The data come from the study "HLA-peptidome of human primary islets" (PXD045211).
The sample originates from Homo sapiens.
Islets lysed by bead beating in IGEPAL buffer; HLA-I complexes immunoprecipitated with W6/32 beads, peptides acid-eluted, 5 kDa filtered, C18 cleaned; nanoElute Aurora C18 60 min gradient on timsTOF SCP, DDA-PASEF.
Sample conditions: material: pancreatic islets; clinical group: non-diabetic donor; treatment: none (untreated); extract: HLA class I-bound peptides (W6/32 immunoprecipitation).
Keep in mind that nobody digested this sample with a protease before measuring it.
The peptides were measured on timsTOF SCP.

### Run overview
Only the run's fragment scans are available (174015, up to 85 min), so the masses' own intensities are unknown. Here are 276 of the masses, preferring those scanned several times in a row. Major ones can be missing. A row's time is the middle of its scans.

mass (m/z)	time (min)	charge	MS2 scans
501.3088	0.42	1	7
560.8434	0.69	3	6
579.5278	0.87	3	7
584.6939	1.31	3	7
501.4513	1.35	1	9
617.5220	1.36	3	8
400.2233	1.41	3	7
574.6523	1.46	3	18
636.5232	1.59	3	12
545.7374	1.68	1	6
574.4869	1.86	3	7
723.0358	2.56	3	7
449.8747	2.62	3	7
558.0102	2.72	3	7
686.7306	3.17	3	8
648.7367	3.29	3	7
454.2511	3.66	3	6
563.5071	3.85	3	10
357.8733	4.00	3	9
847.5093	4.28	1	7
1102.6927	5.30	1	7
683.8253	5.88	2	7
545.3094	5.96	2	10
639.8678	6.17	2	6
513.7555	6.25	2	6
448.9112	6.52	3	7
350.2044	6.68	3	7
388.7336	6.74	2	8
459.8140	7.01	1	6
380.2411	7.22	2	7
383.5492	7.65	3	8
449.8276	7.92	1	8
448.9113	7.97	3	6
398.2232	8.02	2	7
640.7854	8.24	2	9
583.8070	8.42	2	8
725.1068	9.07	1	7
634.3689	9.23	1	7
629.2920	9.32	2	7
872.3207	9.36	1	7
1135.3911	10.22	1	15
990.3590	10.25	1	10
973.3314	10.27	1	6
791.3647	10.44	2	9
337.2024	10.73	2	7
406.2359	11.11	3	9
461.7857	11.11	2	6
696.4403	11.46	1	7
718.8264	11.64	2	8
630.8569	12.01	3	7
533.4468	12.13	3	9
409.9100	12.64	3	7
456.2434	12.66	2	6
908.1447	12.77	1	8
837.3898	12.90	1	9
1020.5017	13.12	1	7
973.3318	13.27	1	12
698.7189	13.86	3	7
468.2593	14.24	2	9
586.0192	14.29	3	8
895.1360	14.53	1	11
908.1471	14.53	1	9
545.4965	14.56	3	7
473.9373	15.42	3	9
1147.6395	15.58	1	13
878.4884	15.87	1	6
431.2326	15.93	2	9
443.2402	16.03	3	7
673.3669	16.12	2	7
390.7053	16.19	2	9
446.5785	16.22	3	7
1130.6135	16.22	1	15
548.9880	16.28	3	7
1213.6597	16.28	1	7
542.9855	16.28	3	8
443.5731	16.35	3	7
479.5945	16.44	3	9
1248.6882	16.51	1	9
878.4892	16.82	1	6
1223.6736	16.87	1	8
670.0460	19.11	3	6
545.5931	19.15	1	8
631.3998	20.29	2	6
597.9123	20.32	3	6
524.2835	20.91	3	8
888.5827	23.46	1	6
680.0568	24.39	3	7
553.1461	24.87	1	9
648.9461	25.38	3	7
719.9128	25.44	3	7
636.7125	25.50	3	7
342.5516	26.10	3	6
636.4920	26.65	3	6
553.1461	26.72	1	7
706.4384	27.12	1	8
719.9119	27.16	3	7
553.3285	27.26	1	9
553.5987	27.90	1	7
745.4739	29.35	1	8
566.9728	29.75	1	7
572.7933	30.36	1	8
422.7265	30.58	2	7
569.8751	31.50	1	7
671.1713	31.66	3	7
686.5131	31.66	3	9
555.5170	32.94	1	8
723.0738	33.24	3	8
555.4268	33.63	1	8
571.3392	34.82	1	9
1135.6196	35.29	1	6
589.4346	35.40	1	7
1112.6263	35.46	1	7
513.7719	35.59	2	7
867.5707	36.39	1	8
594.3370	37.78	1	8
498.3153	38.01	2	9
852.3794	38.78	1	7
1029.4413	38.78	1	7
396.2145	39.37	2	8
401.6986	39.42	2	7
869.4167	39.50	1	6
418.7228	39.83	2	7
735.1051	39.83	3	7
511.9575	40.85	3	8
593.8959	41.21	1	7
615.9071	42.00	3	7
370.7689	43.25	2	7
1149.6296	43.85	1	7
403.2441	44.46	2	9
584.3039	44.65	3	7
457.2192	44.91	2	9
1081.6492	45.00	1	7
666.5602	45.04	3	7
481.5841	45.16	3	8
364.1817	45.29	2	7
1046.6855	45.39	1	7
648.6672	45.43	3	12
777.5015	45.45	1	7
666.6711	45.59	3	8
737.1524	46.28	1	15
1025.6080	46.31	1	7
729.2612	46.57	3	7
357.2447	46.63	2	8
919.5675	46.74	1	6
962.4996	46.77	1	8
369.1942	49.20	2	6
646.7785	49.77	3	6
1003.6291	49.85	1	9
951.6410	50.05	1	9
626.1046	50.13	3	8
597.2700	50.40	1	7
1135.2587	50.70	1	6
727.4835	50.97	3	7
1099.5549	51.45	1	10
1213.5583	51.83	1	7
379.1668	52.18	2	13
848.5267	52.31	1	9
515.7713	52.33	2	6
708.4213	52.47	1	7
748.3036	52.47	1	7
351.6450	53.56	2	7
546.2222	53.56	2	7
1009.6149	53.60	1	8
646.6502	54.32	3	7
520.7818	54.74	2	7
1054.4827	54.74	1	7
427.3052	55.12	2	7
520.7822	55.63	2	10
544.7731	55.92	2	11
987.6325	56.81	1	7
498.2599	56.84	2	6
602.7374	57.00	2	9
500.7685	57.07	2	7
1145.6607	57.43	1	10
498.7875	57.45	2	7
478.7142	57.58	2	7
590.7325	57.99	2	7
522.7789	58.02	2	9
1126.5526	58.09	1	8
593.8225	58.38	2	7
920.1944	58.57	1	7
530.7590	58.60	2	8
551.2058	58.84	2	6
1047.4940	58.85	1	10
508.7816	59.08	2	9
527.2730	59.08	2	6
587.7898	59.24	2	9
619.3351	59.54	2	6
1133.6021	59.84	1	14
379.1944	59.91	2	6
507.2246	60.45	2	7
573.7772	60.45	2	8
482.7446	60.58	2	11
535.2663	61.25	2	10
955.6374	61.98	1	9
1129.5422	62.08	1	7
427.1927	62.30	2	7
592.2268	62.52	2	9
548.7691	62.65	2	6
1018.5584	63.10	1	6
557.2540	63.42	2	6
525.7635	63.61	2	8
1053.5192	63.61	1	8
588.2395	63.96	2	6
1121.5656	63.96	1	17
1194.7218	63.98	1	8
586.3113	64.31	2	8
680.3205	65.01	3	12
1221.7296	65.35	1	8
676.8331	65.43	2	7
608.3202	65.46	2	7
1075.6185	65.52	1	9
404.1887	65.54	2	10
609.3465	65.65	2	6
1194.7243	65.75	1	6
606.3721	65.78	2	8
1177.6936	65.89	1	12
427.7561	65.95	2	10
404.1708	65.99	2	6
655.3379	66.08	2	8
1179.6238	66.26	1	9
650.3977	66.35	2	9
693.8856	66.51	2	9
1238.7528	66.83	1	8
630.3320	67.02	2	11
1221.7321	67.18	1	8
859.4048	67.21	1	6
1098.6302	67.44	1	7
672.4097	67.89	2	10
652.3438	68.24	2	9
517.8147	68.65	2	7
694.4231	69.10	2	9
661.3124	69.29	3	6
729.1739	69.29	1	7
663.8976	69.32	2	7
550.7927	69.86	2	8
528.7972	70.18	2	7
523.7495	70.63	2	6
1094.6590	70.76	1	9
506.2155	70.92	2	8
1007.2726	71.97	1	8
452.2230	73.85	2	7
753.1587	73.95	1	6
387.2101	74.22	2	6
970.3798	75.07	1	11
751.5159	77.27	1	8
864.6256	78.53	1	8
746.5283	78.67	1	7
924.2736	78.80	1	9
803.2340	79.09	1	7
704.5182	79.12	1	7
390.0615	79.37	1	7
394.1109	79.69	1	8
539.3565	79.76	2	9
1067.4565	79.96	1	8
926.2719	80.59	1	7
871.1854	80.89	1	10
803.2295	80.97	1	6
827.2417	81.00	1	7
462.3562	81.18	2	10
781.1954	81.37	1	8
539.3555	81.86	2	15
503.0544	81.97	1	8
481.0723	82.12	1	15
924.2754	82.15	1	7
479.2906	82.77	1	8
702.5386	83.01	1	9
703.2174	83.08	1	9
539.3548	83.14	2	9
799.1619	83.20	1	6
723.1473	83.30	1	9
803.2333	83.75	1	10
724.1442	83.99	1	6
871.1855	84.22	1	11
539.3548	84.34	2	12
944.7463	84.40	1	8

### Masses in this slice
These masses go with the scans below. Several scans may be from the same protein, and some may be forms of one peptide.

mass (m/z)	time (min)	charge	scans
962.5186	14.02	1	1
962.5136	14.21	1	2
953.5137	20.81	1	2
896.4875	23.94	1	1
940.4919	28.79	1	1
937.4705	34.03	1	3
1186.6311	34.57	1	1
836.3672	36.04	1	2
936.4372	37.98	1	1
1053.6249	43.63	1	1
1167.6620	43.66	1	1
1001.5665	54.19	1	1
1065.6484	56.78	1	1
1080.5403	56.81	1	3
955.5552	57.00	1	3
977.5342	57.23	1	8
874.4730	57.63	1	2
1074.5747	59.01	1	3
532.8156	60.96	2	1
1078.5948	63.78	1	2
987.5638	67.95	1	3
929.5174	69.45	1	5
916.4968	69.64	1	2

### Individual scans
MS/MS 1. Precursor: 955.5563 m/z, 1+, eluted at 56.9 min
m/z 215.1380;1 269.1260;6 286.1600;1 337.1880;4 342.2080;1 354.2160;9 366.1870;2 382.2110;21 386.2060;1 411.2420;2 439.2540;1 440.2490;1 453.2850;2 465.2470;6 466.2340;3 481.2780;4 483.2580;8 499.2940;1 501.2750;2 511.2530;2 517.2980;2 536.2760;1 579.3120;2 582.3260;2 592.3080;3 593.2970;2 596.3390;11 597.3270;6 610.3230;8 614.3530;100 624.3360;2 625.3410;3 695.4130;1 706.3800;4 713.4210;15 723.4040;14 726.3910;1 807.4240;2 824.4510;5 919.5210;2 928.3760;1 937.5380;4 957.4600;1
What each peak is: {"215.1380": "a2", "269.1260": "internal PNG", "342.2080": "b3", "382.2110": "internal PNGI", "386.2060": "internal NGIT", "439.2540": "b4", "483.2580": "internal PNGIT", "499.2940": "y5-18", "517.2980": "y5", "536.2760": "b5-17", "582.3260": "a6", "592.3080": "b6-18", "593.2970": "b6-17", "596.3390": "y6-18", "597.3270": "y6-17", "610.3230": "b6", "614.3530": "y6", "695.4130": "y7-18", "706.3800": "b7-17", "713.4210": "y7", "723.4040": "b7", "807.4240": "b8-17", "824.4510": "b8", "937.5380": "precursor-18"}
Sequence: EIVPNGITL
Confidence: confident
Close rivals: none

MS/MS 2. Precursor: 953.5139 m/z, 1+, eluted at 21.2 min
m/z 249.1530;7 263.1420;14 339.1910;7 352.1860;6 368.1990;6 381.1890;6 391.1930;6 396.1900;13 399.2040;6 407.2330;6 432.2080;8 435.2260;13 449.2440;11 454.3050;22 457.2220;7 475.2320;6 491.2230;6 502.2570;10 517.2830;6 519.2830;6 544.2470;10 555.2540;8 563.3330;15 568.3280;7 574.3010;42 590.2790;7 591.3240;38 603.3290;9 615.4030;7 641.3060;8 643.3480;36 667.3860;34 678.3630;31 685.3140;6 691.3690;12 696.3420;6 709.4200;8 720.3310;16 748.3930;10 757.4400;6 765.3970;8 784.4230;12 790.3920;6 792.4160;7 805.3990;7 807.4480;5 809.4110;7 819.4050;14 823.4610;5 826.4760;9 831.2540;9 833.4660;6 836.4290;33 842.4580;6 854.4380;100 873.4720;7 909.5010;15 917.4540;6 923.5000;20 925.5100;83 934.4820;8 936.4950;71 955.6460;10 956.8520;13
What each peak is: {"263.1420": "b2", "407.2330": "a4", "435.2260": "b4", "502.2570": "y5-17", "519.2830": "y5", "563.3330": "a5", "574.3010": "b5-17", "591.3240": "b5", "603.3290": "y6-17", "678.3630": "b6", "691.3690": "y7", "765.3970": "b7", "819.4050": "b8-17", "836.4290": "b8", "854.4380": "y8", "936.4950": "precursor-17"}
Sequence: VYATRSSAV
Confidence: confident
Close rivals: none

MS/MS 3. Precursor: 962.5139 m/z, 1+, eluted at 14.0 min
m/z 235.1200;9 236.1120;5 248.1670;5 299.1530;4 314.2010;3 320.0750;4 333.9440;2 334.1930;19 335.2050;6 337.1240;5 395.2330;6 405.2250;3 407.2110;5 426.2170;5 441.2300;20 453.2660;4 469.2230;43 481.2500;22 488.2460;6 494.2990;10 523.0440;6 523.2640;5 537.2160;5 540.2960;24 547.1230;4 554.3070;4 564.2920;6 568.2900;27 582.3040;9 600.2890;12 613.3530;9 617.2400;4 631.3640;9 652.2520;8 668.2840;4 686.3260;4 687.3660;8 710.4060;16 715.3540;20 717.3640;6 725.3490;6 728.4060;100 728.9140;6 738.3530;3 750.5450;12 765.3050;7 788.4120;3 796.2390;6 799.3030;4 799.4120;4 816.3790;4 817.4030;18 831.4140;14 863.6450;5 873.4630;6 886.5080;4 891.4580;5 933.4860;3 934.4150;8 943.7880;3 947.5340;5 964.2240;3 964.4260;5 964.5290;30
What each peak is: {"235.1200": "internal PH", "248.1670": "y2", "334.1930": "internal PHV", "395.2330": "y3", "441.2300": "a4", "469.2230": "b4", "481.2500": "internal PHVF", "494.2990": "y4", "540.2960": "a5", "568.2900": "b5", "582.3040": "internal PHVFT", "613.3530": "y5-18", "631.3640": "y5", "687.3660": "a6", "710.4060": "y6-18", "715.3540": "b6", "728.4060": "y6", "788.4120": "a7", "816.3790": "b7", "873.4630": "y7-18", "891.4580": "y7"}
Sequence: AYPHVFTK
Confidence: confident
Close rivals: none

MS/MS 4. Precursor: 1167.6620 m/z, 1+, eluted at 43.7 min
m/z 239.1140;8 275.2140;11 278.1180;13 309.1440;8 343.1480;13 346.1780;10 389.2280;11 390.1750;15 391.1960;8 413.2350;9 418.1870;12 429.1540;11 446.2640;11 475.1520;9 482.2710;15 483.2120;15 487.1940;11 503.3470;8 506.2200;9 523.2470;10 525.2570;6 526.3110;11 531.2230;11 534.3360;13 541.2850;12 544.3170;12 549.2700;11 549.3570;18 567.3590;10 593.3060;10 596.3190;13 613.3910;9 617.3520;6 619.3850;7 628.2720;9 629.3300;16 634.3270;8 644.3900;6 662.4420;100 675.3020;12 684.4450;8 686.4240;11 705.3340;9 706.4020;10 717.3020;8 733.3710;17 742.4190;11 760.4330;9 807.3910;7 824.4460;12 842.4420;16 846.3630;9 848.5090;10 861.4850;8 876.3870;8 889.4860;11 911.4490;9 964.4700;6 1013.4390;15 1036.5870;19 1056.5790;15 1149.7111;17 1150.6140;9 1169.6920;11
What each peak is: {"278.1180": "b2", "391.1960": "b3", "506.2200": "b4", "534.3360": "y4", "634.3270": "b5", "662.4420": "y5", "733.3710": "b6", "760.4330": "y6-17", "861.4850": "a7", "889.4860": "b7", "1036.5870": "b8", "1150.6140": "precursor-17"}
Sequence: NYIDKVRFL
Confidence: confident
Close rivals: none

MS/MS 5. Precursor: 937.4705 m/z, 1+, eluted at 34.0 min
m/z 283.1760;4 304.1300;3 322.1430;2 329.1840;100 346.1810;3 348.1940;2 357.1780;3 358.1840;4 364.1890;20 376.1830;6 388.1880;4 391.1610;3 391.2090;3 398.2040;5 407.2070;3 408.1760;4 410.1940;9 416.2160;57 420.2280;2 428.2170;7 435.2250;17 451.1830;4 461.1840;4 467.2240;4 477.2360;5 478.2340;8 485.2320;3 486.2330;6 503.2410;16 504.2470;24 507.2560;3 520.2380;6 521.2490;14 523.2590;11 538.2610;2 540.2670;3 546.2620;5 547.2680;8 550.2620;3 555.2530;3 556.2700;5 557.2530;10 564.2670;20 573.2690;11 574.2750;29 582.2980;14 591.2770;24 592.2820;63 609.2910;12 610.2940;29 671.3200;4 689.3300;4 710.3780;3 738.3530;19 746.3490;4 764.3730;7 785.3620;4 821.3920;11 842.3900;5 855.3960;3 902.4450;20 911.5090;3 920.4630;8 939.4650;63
What each peak is: {"304.1300": "internal YAS-18", "322.1430": "internal YAS", "329.1840": "y4", "348.1940": "internal LYA", "364.1890": "b3", "398.2040": "y5-18", "416.2160": "y5", "435.2250": "b4", "504.2470": "b5-18", "556.2700": "y7-18", "591.2770": "b6-18", "609.2910": "b6"}
Sequence: SLYASSPGGV
Confidence: fairly confident
Close rivals: none

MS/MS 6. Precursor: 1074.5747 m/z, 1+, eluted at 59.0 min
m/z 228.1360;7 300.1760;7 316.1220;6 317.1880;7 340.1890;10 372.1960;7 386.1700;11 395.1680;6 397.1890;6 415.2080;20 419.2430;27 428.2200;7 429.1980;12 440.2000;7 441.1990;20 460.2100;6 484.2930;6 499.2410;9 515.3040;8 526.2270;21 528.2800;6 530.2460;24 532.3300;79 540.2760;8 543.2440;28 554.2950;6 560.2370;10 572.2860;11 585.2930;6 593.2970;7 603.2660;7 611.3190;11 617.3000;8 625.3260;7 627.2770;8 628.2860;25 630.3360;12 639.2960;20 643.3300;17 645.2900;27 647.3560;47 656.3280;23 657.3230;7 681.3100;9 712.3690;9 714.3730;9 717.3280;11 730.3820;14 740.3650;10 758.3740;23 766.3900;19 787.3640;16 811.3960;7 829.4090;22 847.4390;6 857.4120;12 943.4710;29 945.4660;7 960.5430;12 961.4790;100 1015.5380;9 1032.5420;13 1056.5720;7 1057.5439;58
What each peak is: {"228.1360": "b2", "419.2430": "y3", "428.2200": "b4", "429.1980": "internal LAED", "515.3040": "y4-17", "532.3300": "y4", "543.2440": "b5", "630.3360": "y5-17", "639.2960": "b6-17", "647.3560": "y5", "656.3280": "b6", "657.3230": "b6 iso1", "787.3640": "b7", "847.4390": "y7", "943.4710": "b8", "1056.5720": "precursor-18", "1057.5439": "precursor-17"}
Sequence: NLAEDIMRL
Confidence: confident
Close rivals: none

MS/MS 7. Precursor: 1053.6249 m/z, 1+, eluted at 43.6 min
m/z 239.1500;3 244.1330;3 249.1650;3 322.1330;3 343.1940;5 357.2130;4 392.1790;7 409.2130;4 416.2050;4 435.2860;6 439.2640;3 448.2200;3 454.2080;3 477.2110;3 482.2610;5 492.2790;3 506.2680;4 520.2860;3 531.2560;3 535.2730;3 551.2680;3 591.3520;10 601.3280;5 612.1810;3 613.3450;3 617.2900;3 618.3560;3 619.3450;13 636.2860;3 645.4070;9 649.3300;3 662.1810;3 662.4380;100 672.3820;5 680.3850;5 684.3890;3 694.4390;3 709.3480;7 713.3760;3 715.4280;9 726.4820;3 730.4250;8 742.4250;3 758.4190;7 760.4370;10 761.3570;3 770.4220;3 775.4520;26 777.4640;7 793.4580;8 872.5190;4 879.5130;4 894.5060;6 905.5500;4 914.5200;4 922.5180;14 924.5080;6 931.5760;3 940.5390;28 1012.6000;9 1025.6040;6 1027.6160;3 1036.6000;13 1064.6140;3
Relative to scan 4, this peptide measures about 114.04 Da lighter. Shared peaks include scan 4's y5. Shifted by that mass: scan 4's b4 to 392.1790 (b3 here), b5 to 520.2860 (b4 here), b6 to 619.3450 (b5 here), b7 to 775.4520 (b6 here).
What each peak is: {"244.1330": "internal DK", "249.1650": "a2", "343.1940": "internal DKV", "357.2130": "internal IDK", "392.1790": "b3", "492.2790": "a4", "520.2860": "b4", "591.3520": "a5", "601.3280": "b5-18", "619.3450": "b5", "645.4070": "y5-17", "662.4380": "y5", "758.4190": "b6-17", "760.4370": "y6-17", "775.4520": "b6", "777.4640": "y6", "872.5190": "y7-18", "922.5180": "b7", "1036.6000": "precursor-17"}
Sequence: YIDKVRFL
Confidence: confident
Close rivals: none

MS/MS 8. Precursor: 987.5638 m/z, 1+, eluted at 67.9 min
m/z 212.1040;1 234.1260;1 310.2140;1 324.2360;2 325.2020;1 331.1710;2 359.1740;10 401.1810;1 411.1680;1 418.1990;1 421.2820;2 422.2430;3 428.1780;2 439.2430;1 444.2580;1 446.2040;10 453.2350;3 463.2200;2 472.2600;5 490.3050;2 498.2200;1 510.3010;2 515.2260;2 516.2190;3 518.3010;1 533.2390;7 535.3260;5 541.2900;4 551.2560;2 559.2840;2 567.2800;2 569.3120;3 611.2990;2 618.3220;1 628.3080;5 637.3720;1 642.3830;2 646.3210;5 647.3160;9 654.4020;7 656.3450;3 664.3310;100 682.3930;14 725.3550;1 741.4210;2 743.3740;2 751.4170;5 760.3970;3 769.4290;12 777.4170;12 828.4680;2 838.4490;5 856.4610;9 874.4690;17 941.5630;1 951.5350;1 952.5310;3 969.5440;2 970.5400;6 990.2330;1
What each peak is: {"212.1040": "internal PN", "359.1740": "internal PNF", "421.2820": "b4", "422.2430": "internal PLPN", "446.2040": "internal PNFS", "453.2350": "y4", "472.2600": "internal LPNF", "518.3010": "b5-17", "533.2390": "internal PNFSS", "535.3260": "b5", "567.2800": "y5", "569.3120": "internal PLPNF", "646.3210": "y6-18", "654.4020": "a6", "656.3450": "internal PLPNFS", "664.3310": "y6", "682.3930": "b6", "751.4170": "b7-18", "760.3970": "y7-17", "769.4290": "b7", "777.4170": "y7", "828.4680": "a8", "838.4490": "b8-18", "856.4610": "b8", "874.4690": "y8", "969.5440": "precursor-18"}
Sequence: LPLPNFSSL
Confidence: confident
Close rivals: none

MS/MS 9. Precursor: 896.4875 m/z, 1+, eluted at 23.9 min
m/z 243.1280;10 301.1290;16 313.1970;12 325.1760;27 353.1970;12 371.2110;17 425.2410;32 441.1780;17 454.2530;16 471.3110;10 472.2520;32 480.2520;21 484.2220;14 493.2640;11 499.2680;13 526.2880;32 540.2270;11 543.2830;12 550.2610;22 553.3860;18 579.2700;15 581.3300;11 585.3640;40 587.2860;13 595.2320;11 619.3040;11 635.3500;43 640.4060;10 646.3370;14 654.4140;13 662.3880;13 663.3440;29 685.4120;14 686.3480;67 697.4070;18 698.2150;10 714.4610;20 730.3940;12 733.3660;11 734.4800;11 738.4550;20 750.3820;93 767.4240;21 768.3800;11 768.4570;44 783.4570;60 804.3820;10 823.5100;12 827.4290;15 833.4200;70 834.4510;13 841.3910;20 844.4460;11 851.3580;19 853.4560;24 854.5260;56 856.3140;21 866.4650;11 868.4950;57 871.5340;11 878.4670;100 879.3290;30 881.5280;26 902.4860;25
What each peak is: {"353.1970": "y3-18", "425.2410": "b4", "441.1780": "internal DTHS", "472.2520": "y4", "526.2880": "b5", "587.2860": "y5", "635.3500": "a6", "663.3440": "b6", "686.3480": "y6", "750.3820": "b7", "878.4670": "precursor-18"}
Sequence: PLVDTHSK
Confidence: confident
Close rivals: none

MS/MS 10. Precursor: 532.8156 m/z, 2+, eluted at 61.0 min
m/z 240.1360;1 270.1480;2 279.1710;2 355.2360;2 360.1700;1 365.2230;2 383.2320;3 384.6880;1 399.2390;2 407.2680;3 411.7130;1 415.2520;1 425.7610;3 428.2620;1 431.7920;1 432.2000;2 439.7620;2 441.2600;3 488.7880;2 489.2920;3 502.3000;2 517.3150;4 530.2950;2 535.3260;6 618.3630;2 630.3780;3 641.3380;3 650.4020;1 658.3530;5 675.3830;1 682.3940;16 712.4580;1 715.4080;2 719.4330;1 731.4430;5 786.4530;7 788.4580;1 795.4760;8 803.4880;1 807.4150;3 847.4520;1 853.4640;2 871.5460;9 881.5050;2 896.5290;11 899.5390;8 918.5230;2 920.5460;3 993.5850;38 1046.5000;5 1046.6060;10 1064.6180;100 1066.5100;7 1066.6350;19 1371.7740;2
What each peak is: {"270.1480": "b3", "279.1710": "y2", "355.2360": "a4", "365.2230": "b4-18", "383.2320": "b4", "407.2680": "y3", "439.7620": "y7-18(2+)", "441.2600": "b8-18(2+)", "488.7880": "y8-17(2+)", "502.3000": "a5", "517.3150": "y4-18", "530.2950": "b5", "535.3260": "y4", "641.3380": "b6-17", "658.3530": "b6", "682.3940": "y5", "715.4080": "internal PTLFQK", "786.4530": "b7", "795.4760": "y6", "871.5460": "a8", "896.5290": "y7", "899.5390": "b8", "993.5850": "y8", "1064.6180": "precursor"}
Sequence: APTLFQKLF
Confidence: confident
Close rivals: none

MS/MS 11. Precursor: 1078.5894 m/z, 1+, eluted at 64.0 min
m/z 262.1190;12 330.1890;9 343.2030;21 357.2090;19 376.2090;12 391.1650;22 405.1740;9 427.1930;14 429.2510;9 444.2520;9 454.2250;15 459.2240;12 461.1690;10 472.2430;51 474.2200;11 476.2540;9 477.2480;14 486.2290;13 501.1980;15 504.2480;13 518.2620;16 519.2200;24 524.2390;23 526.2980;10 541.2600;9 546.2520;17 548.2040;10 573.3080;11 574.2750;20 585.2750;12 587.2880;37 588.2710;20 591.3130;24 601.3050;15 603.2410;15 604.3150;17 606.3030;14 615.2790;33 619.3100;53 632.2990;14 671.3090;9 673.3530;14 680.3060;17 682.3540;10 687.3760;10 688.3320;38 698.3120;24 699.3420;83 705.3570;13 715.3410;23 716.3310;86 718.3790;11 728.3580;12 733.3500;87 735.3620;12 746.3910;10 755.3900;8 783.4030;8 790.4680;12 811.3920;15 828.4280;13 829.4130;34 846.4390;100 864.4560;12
What each peak is: {"343.2030": "b3", "391.1650": "internal EFN", "405.1740": "internal QEF", "444.2520": "a4", "454.2250": "b4-18", "472.2430": "b4", "476.2540": "internal FNIT", "504.2480": "internal EFNI", "518.2620": "internal LQEF", "519.2200": "internal QEFN", "591.3130": "a5", "601.3050": "b5-18", "619.3100": "b5", "705.3570": "a6", "715.3410": "b6-18", "716.3310": "b6-17", "718.3790": "y6-18", "733.3500": "b6", "828.4280": "b7-18", "829.4130": "b7-17", "846.4390": "b7", "864.4560": "y7"}
Sequence: TLQEFNITL
Confidence: fairly confident
Close rivals: none

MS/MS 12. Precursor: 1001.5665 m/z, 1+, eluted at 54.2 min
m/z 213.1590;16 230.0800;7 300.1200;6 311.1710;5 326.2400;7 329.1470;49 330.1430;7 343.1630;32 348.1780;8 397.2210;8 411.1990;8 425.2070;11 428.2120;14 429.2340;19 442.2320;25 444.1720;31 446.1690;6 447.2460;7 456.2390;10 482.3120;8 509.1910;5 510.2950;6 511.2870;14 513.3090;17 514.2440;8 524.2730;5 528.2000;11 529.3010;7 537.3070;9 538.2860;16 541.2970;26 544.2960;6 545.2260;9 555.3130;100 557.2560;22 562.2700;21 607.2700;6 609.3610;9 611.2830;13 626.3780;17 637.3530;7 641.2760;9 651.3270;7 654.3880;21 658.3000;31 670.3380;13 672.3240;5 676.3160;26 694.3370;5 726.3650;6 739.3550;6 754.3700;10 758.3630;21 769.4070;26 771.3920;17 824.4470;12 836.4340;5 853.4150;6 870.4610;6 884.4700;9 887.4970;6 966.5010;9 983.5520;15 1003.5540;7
What each peak is: {"213.1590": "b2", "230.0800": "internal ND", "326.2400": "b3", "329.1470": "internal NDV", "343.1630": "internal IND", "348.1780": "y3", "429.2340": "y4-18", "442.2320": "internal INDV", "444.1720": "internal NDVD", "447.2460": "y4", "456.2390": "internal LIND", "537.3070": "b5-18", "538.2860": "b5-17", "555.3130": "b5", "562.2700": "y5", "626.3780": "a6", "637.3530": "b6-17", "654.3880": "b6", "658.3000": "y6-18", "676.3160": "y6", "769.4070": "b7", "771.3920": "y7-18", "853.4150": "b8-17", "870.4610": "b8", "884.4700": "y8-18", "983.5520": "precursor-18"}
Sequence: VLINDVDTL
Confidence: confident
Close rivals: none

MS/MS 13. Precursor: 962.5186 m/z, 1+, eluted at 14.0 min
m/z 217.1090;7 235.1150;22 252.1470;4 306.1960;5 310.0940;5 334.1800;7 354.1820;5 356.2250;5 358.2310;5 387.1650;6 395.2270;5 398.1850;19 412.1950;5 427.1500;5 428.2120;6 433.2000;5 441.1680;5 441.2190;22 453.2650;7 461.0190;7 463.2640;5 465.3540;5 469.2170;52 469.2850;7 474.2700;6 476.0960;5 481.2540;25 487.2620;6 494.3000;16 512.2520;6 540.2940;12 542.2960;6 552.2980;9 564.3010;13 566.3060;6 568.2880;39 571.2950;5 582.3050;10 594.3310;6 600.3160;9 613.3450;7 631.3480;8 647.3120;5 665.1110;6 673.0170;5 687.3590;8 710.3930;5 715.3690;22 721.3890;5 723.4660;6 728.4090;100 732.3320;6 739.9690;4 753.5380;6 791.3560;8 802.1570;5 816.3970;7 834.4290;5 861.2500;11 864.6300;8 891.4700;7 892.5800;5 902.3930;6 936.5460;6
Same precursor as scan 3 and at about the same time. The peaks in common include scan 3's b4, b5, b6, b7, y3, y4, y6 and y7.
What each peak is: {"235.1150": "b2", "395.2270": "y3", "398.1850": "internal YPH", "441.2190": "a4", "469.2170": "b4", "481.2540": "internal PHVF", "494.3000": "y4", "540.2940": "a5", "568.2880": "b5", "582.3050": "internal PHVFT", "613.3450": "y5-18", "631.3480": "y5", "687.3590": "a6", "710.3930": "y6-18", "715.3690": "b6", "728.4090": "y6", "816.3970": "b7", "891.4700": "y7"}
Sequence: AYPHVFTK
Confidence: confident
Close rivals: none

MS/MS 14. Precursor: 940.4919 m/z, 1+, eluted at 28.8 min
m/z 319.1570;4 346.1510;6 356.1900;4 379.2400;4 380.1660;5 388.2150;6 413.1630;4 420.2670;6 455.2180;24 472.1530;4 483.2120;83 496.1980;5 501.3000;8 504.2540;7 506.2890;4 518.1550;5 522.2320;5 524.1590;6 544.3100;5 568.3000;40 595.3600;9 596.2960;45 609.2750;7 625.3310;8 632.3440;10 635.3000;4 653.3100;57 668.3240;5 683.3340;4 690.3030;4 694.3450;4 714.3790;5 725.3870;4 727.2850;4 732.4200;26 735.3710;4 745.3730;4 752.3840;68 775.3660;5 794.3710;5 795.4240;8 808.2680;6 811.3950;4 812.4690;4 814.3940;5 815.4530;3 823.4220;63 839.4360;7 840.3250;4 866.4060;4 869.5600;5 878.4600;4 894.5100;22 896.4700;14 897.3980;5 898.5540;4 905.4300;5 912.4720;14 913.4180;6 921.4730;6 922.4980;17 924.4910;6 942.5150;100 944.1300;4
What each peak is: {"346.1510": "b3", "388.2150": "internal HHI", "455.2180": "a4", "483.2120": "b4", "568.3000": "a5", "595.3600": "y6", "596.2960": "b5", "625.3310": "a6", "635.3000": "b6-18", "653.3100": "b6", "732.4200": "y7", "752.3840": "b7", "795.4240": "a8", "823.4220": "b8", "922.4980": "precursor-18"}
Sequence: (pyro)-QPHHIGVAV
Confidence: fairly confident
Close rivals: none

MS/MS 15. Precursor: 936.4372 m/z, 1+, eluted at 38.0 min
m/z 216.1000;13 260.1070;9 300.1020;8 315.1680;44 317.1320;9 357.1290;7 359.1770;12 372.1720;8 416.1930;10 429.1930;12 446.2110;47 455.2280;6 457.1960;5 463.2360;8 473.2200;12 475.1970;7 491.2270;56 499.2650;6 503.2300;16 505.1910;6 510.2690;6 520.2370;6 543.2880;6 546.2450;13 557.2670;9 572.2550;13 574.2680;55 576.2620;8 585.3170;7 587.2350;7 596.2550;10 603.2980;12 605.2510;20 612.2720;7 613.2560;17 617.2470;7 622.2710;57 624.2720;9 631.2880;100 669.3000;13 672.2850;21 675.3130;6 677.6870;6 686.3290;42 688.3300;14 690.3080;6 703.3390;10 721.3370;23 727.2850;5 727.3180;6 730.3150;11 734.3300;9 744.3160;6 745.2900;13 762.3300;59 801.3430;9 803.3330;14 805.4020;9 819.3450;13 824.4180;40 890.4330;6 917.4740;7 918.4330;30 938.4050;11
What each peak is: {"216.1000": "b2", "260.1070": "internal MQ", "315.1680": "b3", "317.1320": "internal MQG", "359.1770": "internal QVM", "416.1930": "internal VMQG", "446.2110": "b4", "491.2270": "y5", "574.2680": "b5", "603.2980": "a6", "605.2510": "y6-17", "622.2710": "y6", "631.2880": "b6", "721.3370": "y7", "734.3300": "a7", "744.3160": "b7-18", "745.2900": "b7-17", "762.3300": "b7", "801.3430": "b8-18", "819.3450": "b8", "918.4330": "precursor-18"}
Sequence: SQVMQGMGV
Confidence: confident
Close rivals: none

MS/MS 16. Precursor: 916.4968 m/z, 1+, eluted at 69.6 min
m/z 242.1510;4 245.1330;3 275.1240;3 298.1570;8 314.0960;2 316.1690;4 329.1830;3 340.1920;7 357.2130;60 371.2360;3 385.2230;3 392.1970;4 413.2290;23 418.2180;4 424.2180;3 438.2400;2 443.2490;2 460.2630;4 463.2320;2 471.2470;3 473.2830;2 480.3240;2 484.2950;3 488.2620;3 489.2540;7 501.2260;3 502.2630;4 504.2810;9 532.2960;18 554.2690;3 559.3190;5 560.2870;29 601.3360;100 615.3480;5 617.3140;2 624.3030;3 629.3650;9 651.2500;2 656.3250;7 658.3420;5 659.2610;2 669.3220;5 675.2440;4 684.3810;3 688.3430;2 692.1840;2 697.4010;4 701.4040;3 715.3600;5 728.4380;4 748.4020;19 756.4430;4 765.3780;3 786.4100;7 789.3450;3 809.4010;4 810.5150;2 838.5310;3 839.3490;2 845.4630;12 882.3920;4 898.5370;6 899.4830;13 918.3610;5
What each peak is: {"242.1510": "y2-18", "245.1330": "internal PF", "316.1690": "b3", "357.2130": "y3", "392.1970": "internal FPF", "489.2540": "internal PFPF", "504.2810": "y4", "532.2960": "a5", "560.2870": "b5", "601.3360": "y5", "748.4020": "y6", "845.4630": "y7", "899.4830": "precursor-17"}
Sequence: APFPFPQL
Confidence: confident
Close rivals: none

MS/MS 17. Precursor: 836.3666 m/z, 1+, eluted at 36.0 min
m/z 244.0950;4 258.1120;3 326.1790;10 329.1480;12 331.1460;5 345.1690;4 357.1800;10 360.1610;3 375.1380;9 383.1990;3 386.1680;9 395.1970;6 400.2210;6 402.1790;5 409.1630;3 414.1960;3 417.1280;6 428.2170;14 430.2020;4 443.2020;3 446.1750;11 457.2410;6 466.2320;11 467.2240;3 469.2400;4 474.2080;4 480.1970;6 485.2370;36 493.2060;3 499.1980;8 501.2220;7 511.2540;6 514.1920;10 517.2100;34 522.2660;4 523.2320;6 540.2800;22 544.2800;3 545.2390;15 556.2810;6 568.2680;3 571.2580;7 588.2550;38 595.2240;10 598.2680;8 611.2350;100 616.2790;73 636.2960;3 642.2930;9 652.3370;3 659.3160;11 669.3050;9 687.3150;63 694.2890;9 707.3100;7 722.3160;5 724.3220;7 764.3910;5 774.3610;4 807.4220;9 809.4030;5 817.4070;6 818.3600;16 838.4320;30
What each peak is: {"244.0950": "internal DAG", "331.1460": "internal AGMA", "357.1800": "b4", "375.1380": "internal DAGM", "400.2210": "a5", "409.1630": "y4", "428.2170": "b5", "457.2410": "a6", "467.2240": "b6-18", "480.1970": "y5", "485.2370": "b6", "595.2240": "y6", "598.2680": "b7-18", "616.2790": "b7", "659.3160": "a8", "669.3050": "b8-18", "687.3150": "b8", "694.2890": "y7", "818.3600": "precursor-18"}
Sequence: AAVDAGMAM
Confidence: confident
Close rivals: none

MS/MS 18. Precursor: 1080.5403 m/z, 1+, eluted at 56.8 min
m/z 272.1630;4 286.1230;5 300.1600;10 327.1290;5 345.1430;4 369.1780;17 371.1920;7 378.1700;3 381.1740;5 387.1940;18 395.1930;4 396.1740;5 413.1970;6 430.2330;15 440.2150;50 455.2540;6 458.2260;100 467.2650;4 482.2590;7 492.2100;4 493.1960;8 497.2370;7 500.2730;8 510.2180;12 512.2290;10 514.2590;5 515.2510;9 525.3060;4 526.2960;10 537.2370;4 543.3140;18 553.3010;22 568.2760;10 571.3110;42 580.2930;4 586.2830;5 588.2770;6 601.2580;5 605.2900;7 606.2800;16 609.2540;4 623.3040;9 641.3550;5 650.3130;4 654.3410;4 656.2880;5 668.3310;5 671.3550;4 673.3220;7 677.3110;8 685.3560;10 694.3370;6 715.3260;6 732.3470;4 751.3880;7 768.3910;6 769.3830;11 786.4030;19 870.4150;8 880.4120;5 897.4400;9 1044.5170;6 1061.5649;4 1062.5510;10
What each peak is: {"272.1630": "b3", "300.1600": "internal LAD", "327.1290": "internal NTE-18", "345.1430": "internal NTE", "371.1920": "internal LADA", "378.1700": "y3-18", "387.1940": "b4", "396.1740": "y3", "430.2330": "a5", "440.2150": "b5-18", "458.2260": "b5", "492.2100": "y4-18", "510.2180": "y4", "543.3140": "a6", "553.3010": "b6-18", "571.3110": "b6", "605.2900": "y5-18", "606.2800": "y5-17", "623.3040": "y5", "668.3310": "b7-17", "677.3110": "y6-17", "685.3560": "b7", "694.3370": "y6", "768.3910": "b8-18", "769.3830": "b8-17", "786.4030": "b8", "880.4120": "y8", "897.4400": "b9-18"}
Sequence: SLADAINTEF
Confidence: confident
Close rivals: none

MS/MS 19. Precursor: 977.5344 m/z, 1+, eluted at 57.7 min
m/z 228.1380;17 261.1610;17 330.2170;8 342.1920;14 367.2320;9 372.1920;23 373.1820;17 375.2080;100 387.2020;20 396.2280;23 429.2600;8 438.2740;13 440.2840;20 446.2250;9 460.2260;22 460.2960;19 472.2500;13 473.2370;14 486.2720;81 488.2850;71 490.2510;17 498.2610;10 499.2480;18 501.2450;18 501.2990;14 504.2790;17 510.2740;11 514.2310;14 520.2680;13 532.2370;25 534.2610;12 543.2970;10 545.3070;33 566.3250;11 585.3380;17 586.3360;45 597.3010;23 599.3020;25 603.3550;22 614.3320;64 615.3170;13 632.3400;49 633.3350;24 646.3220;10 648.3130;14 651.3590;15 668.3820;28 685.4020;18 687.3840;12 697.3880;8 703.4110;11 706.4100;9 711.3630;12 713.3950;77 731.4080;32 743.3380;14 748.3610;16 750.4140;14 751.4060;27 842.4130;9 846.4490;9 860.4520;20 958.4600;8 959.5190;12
What each peak is: {"228.1380": "b2", "261.1610": "internal FL", "375.2080": "b3", "460.2960": "a4", "472.2500": "y5-18", "488.2850": "b4", "490.2510": "y5", "545.3070": "b5", "585.3380": "y6-18", "614.3320": "b6-18", "615.3170": "b6-17", "632.3400": "b6", "633.3350": "b6 iso1", "703.4110": "a7", "713.3950": "b7-18", "731.4080": "b7", "750.4140": "y7", "860.4520": "b8", "959.5190": "precursor-18"}
Sequence: VQFLGSVEV
Confidence: confident
Close rivals: none

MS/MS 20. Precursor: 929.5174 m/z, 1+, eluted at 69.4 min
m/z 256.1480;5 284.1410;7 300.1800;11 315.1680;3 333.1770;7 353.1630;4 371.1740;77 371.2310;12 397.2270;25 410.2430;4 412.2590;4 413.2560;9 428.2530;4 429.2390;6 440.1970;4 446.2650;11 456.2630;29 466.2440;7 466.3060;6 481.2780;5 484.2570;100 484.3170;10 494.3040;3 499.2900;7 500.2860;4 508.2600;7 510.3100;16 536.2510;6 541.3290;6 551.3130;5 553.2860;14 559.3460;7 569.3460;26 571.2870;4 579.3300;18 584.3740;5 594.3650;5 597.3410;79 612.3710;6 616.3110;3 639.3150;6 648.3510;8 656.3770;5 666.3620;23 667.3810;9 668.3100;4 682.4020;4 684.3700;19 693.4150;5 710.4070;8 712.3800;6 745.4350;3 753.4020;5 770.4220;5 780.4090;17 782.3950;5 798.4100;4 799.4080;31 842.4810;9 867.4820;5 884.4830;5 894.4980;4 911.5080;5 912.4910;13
What each peak is: {"256.1480": "internal PW-28", "284.1410": "internal PW", "315.1680": "y3-18", "333.1770": "y3", "371.1740": "b3", "397.2270": "internal PWL", "413.2560": "internal WLL", "428.2530": "y4-18", "429.2390": "y4-17", "446.2650": "y4", "456.2630": "a4", "466.2440": "b4-18", "484.2570": "b4", "500.2860": "internal WLLS", "510.3100": "internal PWLL", "541.3290": "y5-18", "559.3460": "y5", "569.3460": "a5", "579.3300": "b5-18", "597.3410": "b5", "656.3770": "a6", "666.3620": "b6-18", "684.3700": "b6", "745.4350": "y6", "770.4220": "a7", "780.4090": "b7-18", "798.4100": "b7", "842.4810": "y7", "911.5080": "precursor-18", "912.4910": "precursor-17"}
Sequence: SPWLLSNL
Confidence: confident
Close rivals: none

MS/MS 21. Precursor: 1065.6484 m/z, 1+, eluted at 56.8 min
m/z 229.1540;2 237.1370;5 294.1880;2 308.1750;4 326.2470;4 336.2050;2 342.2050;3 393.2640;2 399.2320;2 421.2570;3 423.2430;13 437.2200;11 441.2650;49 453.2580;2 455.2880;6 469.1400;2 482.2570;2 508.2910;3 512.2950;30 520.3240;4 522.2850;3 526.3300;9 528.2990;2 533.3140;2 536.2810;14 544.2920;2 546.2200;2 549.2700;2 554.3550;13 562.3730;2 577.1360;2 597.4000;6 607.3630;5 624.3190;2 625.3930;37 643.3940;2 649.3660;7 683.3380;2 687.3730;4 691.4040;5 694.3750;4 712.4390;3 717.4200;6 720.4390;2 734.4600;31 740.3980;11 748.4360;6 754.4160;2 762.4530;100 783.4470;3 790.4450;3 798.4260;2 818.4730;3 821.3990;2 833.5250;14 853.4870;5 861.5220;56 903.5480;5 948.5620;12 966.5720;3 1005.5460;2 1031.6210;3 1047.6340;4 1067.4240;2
What each peak is: {"237.1370": "internal HV", "308.1750": "internal AHV", "326.2470": "b3", "342.2050": "internal LID", "421.2570": "internal LAHV", "423.2430": "y4-18", "437.2200": "internal DLAH", "441.2650": "b4", "455.2880": "internal LIDL", "512.2950": "y5", "554.3550": "b5", "597.4000": "a6", "625.3930": "b6", "734.4600": "a7", "740.3980": "y7", "762.4530": "b7", "833.5250": "a8", "853.4870": "y8", "861.5220": "b8", "948.5620": "b9", "966.5720": "y9", "1047.6340": "precursor-18"}
Sequence: VLIDLAHVSV
Confidence: confident
Close rivals: none

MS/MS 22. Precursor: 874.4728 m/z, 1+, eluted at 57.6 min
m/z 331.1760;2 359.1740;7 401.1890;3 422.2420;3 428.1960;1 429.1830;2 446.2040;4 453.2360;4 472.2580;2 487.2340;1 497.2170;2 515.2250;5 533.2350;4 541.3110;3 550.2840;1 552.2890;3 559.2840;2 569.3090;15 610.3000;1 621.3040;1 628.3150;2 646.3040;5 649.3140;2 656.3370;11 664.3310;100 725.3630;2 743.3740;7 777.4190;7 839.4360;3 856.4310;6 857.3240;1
Compared with scan 8, this peptide measures about 113.09 Da lighter. Shared peaks include that scan's y4, y6 and y7. Moved by the same mass: that scan's b5 to 422.2420 (b4 here), b6 to 569.3090 (b5 here), b7 to 656.3370 (b6 here), b8 to 743.3740 (b7 here).
What each peak is: {"359.1740": "internal PNF", "422.2420": "b4", "446.2040": "internal PNFS", "453.2360": "y4", "472.2580": "internal LPNF", "533.2350": "internal PNFSS", "541.3110": "a5", "569.3090": "b5", "656.3370": "b6", "664.3310": "y6", "725.3630": "b7-18", "743.3740": "b7", "777.4190": "y7"}
Sequence: PLPNFSSL
Confidence: confident
Close rivals: none

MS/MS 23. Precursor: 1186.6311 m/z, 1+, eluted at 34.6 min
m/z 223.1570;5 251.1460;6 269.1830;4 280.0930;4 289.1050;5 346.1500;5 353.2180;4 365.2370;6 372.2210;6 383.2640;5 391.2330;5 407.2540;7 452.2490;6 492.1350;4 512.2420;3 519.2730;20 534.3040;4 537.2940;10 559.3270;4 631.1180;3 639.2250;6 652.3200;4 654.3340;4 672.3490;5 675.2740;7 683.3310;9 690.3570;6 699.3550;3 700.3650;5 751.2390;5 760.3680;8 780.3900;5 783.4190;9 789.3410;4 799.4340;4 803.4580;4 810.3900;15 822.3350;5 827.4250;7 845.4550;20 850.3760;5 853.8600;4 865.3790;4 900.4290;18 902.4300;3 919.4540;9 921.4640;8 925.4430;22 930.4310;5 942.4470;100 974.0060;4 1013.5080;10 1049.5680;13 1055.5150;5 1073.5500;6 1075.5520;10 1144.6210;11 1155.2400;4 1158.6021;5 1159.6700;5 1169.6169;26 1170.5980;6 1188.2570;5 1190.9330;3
What each peak is: {"223.1570": "a2", "251.1460": "b2", "407.2540": "b3", "519.2730": "b4-17", "699.3550": "b5", "780.3900": "y6", "799.4340": "a6", "810.3900": "b6-17", "827.4250": "b6", "919.4540": "y7-17", "925.4430": "b7-17", "942.4470": "b7", "1049.5680": "y8", "1055.5150": "b8", "1169.6169": "precursor-17"}
Sequence: HLREYQDLL
Confidence: confident
Close rivals: none

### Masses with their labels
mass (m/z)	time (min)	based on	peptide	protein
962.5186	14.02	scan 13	AYPHVFTK	UQCRQ
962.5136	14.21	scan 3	AYPHVFTK	UQCRQ
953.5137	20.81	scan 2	VYATRSSAV	VIM
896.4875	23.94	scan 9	PLVDTHSK	VIM
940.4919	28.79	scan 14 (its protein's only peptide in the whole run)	(pyro)-QPHHIGVAV	NFIC (rests on one peptide)
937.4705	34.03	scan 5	SLYASSPGGV	VIM
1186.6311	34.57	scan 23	HLREYQDLL	VIM (or a close relative)
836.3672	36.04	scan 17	AAVDAGMAM	PTBP1
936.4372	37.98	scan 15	SQVMQGMGV	HNRNPF
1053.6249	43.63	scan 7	YIDKVRFL	VIM
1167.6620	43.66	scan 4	NYIDKVRFL	VIM
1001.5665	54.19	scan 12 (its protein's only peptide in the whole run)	VLINDVDTL	SLC44A3 (rests on one peptide)
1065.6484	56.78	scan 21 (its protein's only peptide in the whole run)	VLIDLAHVSV	DPEP1 (rests on one peptide)
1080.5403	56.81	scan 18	SLADAINTEF	VIM
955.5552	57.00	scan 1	EIVPNGITL	HNRNPF (or a close relative)
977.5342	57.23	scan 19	VQFLGSVEV	MAPK8IP2
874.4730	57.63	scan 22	PLPNFSSL	VIM
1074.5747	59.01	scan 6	NLAEDIMRL	VIM
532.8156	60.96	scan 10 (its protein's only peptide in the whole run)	APTLFQKLF	FNIP1 (rests on one peptide)
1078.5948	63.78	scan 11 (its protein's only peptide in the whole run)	TLQEFNITL	DENND5A (rests on one peptide)
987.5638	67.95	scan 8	LPLPNFSSL	VIM
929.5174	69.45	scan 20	SPWLLSNL	MAPK8IP2
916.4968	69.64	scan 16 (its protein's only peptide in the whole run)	APFPFPQL	TBC1D30 (rests on one peptide)

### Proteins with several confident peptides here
- Scans 1 and 15: 2 peptides of Heterogeneous nuclear ribonucleoprotein F (HNRNPF, P52597). These scans cover residues 135-143 and 374-382 of its 415 residues. 1 of the peptides could also come from a close relative.
- Scans 2, 4, 5, 6, 7, 8, 9, 18, 22 and 23: 10 peptides of Vimentin (VIM, P08670). These scans cover residues 51-68, 87-96, 116-124, 177-185, 379-387, 413-421 and 432-439 of its 466 residues. 1 of the peptides could also come from a close relative.
- Scans 19 and 20: 2 peptides of C-Jun-amino-terminal kinase-interacting protein 2 (MAPK8IP2, Q13387). These scans cover residues 347-354 and 685-693 of its 824 residues.